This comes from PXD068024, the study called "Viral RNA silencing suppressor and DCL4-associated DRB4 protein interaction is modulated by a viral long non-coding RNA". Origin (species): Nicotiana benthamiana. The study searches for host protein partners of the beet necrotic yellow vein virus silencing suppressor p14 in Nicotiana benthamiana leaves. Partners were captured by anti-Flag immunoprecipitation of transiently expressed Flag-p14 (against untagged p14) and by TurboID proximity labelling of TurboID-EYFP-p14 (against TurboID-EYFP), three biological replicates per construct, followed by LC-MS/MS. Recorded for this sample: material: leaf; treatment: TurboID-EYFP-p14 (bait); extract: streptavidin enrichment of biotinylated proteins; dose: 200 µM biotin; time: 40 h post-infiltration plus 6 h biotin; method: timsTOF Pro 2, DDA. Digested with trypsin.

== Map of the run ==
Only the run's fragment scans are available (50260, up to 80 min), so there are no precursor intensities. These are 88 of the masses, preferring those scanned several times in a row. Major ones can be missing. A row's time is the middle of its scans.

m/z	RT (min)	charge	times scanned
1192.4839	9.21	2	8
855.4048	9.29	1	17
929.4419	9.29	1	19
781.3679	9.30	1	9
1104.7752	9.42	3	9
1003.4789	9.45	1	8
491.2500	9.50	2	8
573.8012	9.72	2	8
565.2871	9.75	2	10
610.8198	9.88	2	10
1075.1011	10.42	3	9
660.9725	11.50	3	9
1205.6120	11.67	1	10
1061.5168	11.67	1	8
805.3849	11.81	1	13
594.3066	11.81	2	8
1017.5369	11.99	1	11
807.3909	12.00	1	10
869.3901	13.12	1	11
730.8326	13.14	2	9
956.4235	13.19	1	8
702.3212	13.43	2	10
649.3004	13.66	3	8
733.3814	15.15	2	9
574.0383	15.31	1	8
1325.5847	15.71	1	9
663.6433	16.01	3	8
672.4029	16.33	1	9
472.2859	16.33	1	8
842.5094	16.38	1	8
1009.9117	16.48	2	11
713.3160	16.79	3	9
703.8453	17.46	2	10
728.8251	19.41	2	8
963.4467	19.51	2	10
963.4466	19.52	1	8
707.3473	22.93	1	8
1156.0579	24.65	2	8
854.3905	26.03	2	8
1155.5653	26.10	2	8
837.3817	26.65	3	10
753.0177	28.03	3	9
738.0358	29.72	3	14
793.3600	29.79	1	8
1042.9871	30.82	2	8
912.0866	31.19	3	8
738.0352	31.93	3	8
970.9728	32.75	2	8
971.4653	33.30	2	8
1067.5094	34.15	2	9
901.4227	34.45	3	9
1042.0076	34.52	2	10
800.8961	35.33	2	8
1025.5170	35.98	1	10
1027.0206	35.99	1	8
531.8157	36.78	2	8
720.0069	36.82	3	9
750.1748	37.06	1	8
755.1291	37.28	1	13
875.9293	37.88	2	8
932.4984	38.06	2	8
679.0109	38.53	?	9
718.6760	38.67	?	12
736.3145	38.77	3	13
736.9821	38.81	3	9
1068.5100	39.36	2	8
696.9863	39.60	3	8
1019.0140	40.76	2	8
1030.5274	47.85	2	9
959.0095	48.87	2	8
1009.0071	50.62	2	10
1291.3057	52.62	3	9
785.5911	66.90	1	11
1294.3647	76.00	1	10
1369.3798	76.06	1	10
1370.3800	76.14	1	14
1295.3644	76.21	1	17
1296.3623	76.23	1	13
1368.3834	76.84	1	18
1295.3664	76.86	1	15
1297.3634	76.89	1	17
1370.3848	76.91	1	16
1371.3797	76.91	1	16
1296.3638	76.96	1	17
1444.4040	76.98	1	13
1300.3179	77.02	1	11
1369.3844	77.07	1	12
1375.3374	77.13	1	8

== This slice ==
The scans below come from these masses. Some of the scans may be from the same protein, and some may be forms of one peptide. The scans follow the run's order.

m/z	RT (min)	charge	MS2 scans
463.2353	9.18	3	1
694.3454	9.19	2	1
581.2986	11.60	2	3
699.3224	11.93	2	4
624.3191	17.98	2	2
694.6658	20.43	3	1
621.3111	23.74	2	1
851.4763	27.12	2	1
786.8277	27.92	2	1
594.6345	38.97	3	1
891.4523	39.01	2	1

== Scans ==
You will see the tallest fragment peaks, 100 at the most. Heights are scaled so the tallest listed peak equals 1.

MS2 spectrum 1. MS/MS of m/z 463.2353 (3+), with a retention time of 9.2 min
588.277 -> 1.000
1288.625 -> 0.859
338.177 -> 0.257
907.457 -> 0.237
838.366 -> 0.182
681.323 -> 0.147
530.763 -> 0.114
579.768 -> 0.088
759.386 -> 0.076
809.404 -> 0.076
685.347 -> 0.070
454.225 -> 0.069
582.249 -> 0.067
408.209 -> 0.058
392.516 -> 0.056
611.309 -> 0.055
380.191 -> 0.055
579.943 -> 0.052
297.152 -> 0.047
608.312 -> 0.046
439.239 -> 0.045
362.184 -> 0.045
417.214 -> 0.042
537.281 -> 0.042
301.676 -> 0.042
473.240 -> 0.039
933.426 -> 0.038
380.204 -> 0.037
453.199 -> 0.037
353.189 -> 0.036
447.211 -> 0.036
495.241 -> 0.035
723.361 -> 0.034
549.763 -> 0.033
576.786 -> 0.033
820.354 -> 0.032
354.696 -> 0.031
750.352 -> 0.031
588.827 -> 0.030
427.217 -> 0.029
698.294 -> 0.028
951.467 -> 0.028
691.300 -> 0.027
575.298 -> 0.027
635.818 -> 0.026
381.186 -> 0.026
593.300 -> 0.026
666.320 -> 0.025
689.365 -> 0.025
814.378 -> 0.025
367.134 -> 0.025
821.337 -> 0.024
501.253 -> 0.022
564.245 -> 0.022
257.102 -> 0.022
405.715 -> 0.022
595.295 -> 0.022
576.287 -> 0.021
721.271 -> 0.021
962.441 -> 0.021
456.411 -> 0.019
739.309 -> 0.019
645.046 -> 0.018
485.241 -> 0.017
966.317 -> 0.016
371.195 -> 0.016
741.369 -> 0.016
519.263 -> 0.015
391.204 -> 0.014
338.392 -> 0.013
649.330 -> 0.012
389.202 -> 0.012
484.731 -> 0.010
Candidate: VLDGGHKVEDYR (99%)
Explained peaks:
- 338.177: y2
- 582.249: y4
- 681.323: y5
- 809.404: y6
- 530.763: y9^2
- 588.277: y10^2
- 392.516: y10^3
- 1288.625: y11
- 564.245: y4-18
- 579.768: y10-17^2
- 635.818: y11-18^2
- 689.365: b7-18
- 367.134: DGGH internal
- 380.204: GGHK internal

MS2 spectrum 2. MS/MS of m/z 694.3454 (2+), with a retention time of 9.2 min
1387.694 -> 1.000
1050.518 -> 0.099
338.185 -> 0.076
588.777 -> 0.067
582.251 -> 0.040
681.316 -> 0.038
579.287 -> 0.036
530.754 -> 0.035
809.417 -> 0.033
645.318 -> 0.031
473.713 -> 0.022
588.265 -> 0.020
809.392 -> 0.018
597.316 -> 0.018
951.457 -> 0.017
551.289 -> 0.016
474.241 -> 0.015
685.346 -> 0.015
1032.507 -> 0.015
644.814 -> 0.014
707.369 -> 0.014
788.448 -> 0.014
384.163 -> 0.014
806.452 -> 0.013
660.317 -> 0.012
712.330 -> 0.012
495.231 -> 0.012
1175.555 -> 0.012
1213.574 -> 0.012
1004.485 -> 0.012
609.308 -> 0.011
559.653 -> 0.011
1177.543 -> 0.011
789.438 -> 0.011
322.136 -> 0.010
Same neutral mass as scan 1, in a different charge state and at about the same time. Recurring here: that scan's y2, y4, y5, y6, y9^2 and y10^2.
Candidate: VLDGGHKVEDYR (99%)
Explained peaks:
- 338.185: y2
- 582.251: y4
- 681.316: y5
- 809.417: y6
- 530.754: y9^2
- 1175.555: y10
- 588.265: y10^2
- 644.814: y11^2
- 579.287: b6
- 806.452: b8
- 1050.518: b10
- 1213.574: b11
- 788.448: b8-18
- 789.438: b8-17
- 1032.507: b10-18
- 551.289: a6
- 685.346: precursor-18^2
- 1387.694: precursor

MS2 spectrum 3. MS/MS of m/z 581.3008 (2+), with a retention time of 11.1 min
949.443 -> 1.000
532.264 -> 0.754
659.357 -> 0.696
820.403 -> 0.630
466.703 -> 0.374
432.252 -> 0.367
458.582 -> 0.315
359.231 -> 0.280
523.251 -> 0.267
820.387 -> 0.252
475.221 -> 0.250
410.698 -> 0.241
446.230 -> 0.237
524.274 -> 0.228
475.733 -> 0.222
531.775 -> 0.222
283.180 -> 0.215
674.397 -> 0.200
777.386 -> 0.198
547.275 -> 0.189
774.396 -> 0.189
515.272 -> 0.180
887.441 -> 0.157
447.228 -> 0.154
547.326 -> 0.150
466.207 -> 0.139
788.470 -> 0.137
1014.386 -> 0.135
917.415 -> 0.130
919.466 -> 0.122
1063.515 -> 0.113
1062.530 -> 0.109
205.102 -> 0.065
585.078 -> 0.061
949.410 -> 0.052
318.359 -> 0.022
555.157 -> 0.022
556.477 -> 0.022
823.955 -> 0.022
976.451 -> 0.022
Candidate: VLEC(cam)LDKER (95%)
Explained peaks:
- 432.252: y3
- 547.275: y4
- 820.403: y6
- 410.698: y6^2
- 949.443: y7
- 475.221: y7^2
- 1062.530: y8
- 531.775: y8^2
- 466.703: y7-17^2
- 523.251: y8-17^2

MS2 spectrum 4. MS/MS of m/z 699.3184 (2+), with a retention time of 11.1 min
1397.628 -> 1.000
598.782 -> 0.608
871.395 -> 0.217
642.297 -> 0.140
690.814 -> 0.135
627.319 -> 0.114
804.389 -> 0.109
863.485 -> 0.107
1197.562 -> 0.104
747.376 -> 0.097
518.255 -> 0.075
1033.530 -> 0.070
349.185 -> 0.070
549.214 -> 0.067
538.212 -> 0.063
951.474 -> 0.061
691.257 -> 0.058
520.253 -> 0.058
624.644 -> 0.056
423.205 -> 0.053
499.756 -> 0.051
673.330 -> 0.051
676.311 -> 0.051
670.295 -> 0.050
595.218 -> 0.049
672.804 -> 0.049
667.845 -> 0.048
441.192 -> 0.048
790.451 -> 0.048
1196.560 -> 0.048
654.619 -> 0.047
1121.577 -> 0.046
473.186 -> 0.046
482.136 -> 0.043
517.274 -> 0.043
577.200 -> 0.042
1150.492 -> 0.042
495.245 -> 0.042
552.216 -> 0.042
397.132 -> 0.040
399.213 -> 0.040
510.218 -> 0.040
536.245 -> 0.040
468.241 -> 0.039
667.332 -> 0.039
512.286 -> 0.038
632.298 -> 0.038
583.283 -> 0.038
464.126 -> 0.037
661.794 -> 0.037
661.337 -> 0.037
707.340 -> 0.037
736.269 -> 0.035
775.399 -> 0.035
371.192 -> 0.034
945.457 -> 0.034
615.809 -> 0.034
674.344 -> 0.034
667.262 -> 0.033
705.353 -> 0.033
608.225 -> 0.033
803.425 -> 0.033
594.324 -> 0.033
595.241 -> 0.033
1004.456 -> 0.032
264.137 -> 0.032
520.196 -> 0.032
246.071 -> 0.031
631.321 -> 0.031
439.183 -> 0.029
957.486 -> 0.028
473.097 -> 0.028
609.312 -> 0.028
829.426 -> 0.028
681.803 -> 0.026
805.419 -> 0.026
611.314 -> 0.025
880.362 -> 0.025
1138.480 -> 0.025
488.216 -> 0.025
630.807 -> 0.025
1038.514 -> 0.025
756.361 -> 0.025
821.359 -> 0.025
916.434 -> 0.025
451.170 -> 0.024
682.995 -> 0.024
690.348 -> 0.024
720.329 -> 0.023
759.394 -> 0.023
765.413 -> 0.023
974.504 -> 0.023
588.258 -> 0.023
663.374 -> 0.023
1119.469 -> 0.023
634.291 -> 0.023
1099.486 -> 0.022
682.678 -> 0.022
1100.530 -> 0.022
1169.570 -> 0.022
Candidate: NSPDIDEDLHSR (99%)
Explained peaks:
- 399.213: y3
- 512.286: y4
- 627.319: y5
- 756.361: y6
- 871.395: y7
- 1099.486: y9
- 1196.560: y10
- 598.782: y10^2
- 642.297: y11^2
- 609.312: y5-18
- 397.132: b4-17
- 510.218: b5-17
- 1119.469: b10-17
- 690.814: precursor-17^2
- 1397.628: precursor
- 473.186: DIDE internal

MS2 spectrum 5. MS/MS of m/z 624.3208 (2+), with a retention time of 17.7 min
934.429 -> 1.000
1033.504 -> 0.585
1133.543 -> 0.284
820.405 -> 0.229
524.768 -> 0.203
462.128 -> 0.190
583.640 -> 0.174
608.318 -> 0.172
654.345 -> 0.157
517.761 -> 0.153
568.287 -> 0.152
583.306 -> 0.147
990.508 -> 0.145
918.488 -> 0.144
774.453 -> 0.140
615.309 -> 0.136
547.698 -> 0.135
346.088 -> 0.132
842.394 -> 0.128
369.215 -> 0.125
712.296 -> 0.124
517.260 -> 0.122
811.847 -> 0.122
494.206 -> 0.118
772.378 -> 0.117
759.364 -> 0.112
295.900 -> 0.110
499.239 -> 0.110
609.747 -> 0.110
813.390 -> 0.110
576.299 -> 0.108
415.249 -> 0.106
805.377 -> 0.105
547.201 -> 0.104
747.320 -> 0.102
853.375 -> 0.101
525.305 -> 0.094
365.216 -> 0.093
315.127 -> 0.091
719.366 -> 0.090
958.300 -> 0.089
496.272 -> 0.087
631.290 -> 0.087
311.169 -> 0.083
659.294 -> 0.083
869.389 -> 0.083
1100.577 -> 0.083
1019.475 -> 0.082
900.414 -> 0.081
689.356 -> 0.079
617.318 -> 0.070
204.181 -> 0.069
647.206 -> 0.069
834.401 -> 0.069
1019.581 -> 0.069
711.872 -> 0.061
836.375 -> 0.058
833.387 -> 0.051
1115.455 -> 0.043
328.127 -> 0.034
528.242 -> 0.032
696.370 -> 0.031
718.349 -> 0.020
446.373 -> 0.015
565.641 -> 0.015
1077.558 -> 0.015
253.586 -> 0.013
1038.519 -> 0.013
Candidate: LTVTDDDVIEK (45%); alternatively another sequence or form (55%)
Explained peaks:
- 718.349: y6
- 833.387: y7
- 934.429: y8
- 1033.504: y9
- 517.260: y9^2
- 415.249: b4
- 615.309: precursor-18^2
- 346.088: DDD internal
- 517.761: y9^2 M+1

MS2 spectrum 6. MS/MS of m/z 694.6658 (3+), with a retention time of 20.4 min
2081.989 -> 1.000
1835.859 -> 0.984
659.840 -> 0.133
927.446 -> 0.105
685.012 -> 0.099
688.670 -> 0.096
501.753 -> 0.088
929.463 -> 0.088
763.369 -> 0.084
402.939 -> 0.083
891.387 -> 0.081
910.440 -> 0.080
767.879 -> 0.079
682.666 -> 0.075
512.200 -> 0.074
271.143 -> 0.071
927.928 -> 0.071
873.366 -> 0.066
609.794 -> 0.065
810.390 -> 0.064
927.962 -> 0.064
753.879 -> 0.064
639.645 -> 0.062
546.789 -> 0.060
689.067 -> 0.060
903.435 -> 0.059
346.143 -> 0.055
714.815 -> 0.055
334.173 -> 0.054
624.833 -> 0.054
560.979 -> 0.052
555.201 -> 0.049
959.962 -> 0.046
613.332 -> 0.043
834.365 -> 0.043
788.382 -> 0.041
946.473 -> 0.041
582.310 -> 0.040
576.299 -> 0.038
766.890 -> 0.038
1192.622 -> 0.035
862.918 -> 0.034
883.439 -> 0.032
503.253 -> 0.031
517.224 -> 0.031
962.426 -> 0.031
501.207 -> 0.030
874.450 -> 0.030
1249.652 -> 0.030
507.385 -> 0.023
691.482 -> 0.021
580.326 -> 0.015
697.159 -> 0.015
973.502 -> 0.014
Candidate: FVSESGRFPLAGSEEDAQR (99%)
Explained peaks:
- 834.365: y7
- 891.387: y8
- 962.426: y9
- 766.890: y14^2
- 810.390: y15^2
- 1835.859: y17
- 334.173: b3
- 763.369: b7
- 910.440: b8
- 624.833: b12^2
- 873.366: y8-18
- 659.840: b13-17^2
- 788.382: b15-18^2
- 688.670: precursor-18^3
- 2081.989: precursor

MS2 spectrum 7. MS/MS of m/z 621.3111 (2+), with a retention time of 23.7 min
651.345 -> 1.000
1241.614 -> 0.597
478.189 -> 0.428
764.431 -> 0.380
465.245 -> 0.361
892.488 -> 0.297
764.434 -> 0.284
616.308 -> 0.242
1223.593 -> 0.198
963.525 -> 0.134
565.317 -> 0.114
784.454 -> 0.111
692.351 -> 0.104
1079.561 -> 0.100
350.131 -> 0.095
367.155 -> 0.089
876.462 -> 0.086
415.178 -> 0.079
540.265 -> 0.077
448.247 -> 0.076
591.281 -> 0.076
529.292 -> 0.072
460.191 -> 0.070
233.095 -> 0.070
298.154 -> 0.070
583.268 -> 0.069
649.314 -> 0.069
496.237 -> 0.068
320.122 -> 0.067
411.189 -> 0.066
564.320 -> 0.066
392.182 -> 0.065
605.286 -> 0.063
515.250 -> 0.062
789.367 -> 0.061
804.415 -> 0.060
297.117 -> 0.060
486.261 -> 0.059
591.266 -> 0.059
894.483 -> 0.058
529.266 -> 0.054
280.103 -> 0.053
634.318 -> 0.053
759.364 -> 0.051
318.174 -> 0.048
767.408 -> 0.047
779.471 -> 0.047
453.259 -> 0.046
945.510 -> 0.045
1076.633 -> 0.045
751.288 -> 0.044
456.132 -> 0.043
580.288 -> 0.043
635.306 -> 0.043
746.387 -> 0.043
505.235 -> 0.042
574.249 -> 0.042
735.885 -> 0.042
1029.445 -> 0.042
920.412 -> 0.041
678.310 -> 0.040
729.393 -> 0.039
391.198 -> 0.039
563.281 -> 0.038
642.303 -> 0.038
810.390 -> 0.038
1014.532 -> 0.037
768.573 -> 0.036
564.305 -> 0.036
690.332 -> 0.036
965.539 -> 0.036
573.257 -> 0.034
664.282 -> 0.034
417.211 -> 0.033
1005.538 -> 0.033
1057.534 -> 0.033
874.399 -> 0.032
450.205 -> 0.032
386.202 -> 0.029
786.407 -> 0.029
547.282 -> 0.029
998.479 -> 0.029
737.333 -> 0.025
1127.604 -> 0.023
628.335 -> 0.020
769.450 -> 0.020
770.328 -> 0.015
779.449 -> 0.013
Candidate: YDAQISVFGNK (99%)
Explained peaks:
- 318.174: y3
- 465.245: y4
- 564.320: y5
- 651.345: y6
- 764.431: y7
- 892.488: y8
- 963.525: y9
- 350.131: b3
- 478.189: b4
- 591.281: b5
- 678.310: b6
- 547.282: y5-17
- 634.318: y6-17
- 945.510: y9-18
- 574.249: b5-17
- 759.364: b7-18
- 563.281: a5
- 1241.614: precursor
- 391.198: SVFG internal

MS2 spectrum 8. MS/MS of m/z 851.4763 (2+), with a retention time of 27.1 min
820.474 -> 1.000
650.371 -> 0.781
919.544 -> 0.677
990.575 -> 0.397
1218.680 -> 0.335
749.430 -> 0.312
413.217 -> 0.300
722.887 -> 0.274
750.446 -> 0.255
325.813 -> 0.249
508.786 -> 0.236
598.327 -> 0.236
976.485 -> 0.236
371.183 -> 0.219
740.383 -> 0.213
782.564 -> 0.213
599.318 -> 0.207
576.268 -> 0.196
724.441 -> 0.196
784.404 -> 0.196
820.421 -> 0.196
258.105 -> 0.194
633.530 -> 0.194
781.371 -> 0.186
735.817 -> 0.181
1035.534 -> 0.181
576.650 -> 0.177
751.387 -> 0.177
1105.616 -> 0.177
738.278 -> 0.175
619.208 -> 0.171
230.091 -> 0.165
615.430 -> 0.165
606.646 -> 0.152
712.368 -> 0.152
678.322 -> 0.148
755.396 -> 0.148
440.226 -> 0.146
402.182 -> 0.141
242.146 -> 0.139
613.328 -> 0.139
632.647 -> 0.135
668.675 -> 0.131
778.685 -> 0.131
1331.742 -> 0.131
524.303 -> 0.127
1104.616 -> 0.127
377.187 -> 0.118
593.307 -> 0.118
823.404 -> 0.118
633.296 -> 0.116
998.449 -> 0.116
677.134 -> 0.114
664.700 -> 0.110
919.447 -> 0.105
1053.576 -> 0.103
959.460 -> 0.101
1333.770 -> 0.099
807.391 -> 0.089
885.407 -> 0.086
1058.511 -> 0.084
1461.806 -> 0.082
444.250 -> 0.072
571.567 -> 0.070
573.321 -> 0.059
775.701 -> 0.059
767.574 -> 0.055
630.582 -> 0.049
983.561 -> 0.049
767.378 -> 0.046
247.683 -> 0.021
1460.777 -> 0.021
Candidate: LQELNNAVAVSTLTTK (99%)
Explained peaks:
- 650.371: y6
- 749.430: y7
- 820.474: y8
- 919.544: y9
- 990.575: y10
- 1104.616: y11
- 1218.680: y12
- 1331.742: y13
- 1460.777: y14
- 242.146: b2
- 371.183: b3
- 598.327: b5
- 712.368: b6
- 1035.534: b10-17

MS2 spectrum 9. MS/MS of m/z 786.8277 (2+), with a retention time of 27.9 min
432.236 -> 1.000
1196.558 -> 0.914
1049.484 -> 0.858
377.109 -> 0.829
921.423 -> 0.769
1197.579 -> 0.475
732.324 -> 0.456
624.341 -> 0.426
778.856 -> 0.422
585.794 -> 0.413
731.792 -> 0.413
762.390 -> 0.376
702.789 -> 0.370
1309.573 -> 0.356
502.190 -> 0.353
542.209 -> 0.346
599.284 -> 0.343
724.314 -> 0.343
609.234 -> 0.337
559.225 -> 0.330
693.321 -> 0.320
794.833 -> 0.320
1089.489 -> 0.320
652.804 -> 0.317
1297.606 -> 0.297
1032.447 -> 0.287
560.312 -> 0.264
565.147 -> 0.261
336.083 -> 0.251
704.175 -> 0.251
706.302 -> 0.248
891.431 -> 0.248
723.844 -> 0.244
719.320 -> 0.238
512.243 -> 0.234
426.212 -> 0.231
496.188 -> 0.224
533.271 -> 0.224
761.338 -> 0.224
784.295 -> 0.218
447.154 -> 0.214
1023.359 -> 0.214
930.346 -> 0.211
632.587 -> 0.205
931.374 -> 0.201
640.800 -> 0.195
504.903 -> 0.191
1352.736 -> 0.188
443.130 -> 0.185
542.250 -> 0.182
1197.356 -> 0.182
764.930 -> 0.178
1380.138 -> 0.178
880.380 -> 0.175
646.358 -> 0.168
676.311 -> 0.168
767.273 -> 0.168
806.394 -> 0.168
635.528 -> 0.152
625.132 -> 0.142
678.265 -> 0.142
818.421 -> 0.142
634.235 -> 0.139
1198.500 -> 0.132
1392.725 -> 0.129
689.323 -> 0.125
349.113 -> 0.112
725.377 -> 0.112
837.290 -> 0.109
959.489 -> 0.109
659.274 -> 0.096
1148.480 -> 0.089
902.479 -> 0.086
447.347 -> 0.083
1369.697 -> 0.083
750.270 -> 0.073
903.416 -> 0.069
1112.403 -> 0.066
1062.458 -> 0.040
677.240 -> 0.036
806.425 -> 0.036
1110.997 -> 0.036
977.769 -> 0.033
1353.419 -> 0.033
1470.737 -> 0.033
Candidate: C(cam)DTFQDC(cam)ITWAR (99%)
Explained peaks:
- 432.236: y3
- 646.358: y5
- 806.394: y6
- 921.423: y7
- 1049.484: y8
- 1196.558: y9
- 1297.606: y10
- 377.109: b3
- 767.273: b6
- 903.416: y7-18
- 1032.447: y8-17
- 640.800: y10-17^2
- 634.235: b5-18
- 1023.359: b8-17
- 349.113: a3

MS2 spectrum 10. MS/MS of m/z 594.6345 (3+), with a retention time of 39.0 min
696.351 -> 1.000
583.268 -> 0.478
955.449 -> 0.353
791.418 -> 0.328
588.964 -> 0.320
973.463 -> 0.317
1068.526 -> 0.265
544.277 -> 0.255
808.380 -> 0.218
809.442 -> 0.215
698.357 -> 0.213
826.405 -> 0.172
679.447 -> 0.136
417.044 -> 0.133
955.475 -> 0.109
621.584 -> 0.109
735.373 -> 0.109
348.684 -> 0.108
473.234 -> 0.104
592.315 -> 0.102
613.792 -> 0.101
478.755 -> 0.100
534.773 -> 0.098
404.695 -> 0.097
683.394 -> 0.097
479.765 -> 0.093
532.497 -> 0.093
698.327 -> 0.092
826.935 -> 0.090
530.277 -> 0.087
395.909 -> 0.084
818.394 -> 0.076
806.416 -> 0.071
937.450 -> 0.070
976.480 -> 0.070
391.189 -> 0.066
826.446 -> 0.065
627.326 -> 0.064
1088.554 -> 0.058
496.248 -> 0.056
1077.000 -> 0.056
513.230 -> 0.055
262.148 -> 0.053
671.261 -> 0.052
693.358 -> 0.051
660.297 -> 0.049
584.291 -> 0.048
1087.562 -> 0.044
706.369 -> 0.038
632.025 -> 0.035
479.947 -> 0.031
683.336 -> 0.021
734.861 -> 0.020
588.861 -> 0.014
Candidate: EAIKDPGDFLLSDFSK (99%)
Explained peaks:
- 496.248: y4
- 583.268: y5
- 696.351: y6
- 348.684: y6^2
- 809.442: y7
- 478.755: y8^2
- 734.861: y13^2
- 791.418: y14^2
- 826.935: y15^2
- 826.405: b8
- 973.463: b9
- 818.394: b15^2
- 693.358: b7-18
- 808.380: b8-18
- 404.695: b8-18^2
- 955.449: b9-18
- 1068.526: b10-18
- 534.773: b10-18^2
- 588.964: precursor-17^3

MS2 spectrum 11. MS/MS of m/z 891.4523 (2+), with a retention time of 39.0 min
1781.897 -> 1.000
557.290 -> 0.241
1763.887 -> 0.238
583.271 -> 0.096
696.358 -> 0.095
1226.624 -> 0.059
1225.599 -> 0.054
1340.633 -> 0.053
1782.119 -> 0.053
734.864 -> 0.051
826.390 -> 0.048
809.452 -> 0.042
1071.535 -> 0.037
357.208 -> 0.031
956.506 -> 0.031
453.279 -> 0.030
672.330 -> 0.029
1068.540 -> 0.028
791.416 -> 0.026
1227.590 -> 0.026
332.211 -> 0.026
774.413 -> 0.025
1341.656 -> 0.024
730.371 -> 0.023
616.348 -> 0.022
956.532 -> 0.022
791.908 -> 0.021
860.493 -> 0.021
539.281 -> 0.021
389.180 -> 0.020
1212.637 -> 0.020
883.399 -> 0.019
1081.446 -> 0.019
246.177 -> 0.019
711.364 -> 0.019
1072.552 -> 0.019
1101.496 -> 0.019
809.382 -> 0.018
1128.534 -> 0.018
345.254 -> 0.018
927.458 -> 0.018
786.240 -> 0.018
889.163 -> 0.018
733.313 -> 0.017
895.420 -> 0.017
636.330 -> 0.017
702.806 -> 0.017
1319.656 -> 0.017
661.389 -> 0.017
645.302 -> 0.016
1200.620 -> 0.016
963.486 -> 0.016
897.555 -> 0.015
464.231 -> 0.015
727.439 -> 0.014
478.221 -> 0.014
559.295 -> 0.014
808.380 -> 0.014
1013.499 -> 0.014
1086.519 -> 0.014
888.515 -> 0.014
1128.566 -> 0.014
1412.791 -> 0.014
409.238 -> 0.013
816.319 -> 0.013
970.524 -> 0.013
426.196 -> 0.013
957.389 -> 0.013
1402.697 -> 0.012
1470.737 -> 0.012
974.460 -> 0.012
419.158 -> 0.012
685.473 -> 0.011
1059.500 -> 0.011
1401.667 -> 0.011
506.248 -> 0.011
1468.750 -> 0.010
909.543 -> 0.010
Same neutral mass as scan 10, in a different charge state and at about the same time. Shared peaks include scan 10's b8, y5, y6, y7, y13^2 and y14^2.
Candidate: EAIKDPGDFLLSDFSK (99%)
Explained peaks:
- 583.271: y5
- 696.358: y6
- 809.452: y7
- 956.506: y8
- 1071.535: y9
- 1128.566: y10
- 1225.599: y11
- 1340.633: y12
- 1468.750: y13
- 734.864: y13^2
- 791.416: y14^2
- 557.290: b5
- 711.364: b7
- 826.390: b8
- 1401.667: b13
- 478.221: y4-18
- 539.281: b5-18
- 636.330: b6-18
- 808.380: b8-18
- 809.382: b8-17
- 1068.540: b10-18
- 1781.897: precursor

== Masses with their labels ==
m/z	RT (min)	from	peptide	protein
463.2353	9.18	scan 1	VLDGGHKVEDYR	E1 ubiquitin-activating enzyme (A0A1U7Z1K3)
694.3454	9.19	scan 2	VLDGGHKVEDYR	E1 ubiquitin-activating enzyme (A0A1U7Z1K3)
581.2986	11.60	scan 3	VLEC(cam)LDKER	E1 ubiquitin-activating enzyme (A0A1U7Z1K3)
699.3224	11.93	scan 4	NSPDIDEDLHSR	E1 ubiquitin-activating enzyme (A0A1U7Z1K3)
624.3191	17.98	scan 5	LTVTDDDVIEK (only a guess)	a variant or close relative of E1 ubiquitin-activating enzyme (A0A1U7Z1K3), if the peptide is right
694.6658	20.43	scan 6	FVSESGRFPLAGSEEDAQR	E1 ubiquitin-activating enzyme (A0A1U7Z1K3)
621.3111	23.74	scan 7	YDAQISVFGNK	E1 ubiquitin-activating enzyme (A0A1U7Z1K3)
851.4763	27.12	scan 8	LQELNNAVAVSTLTTK	a variant or close relative of E1 ubiquitin-activating enzyme (A0A1U7Z1K3)
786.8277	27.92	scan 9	C(cam)DTFQDC(cam)ITWAR	E1 ubiquitin-activating enzyme (A0A1U7Z1K3)
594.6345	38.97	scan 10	EAIKDPGDFLLSDFSK	E1 ubiquitin-activating enzyme (A0A1U7Z1K3)
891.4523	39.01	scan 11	EAIKDPGDFLLSDFSK	E1 ubiquitin-activating enzyme (A0A1U7Z1K3)

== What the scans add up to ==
- Scans 1, 2, 3, 4, 6, 7, 8, 9, 10 and 11: 8 peptides of E1 ubiquitin-activating enzyme (LOC104249942, A0A1U7Z1K3, Nicotiana sylvestris) or of its close relatives. Scan 5 may belong here too.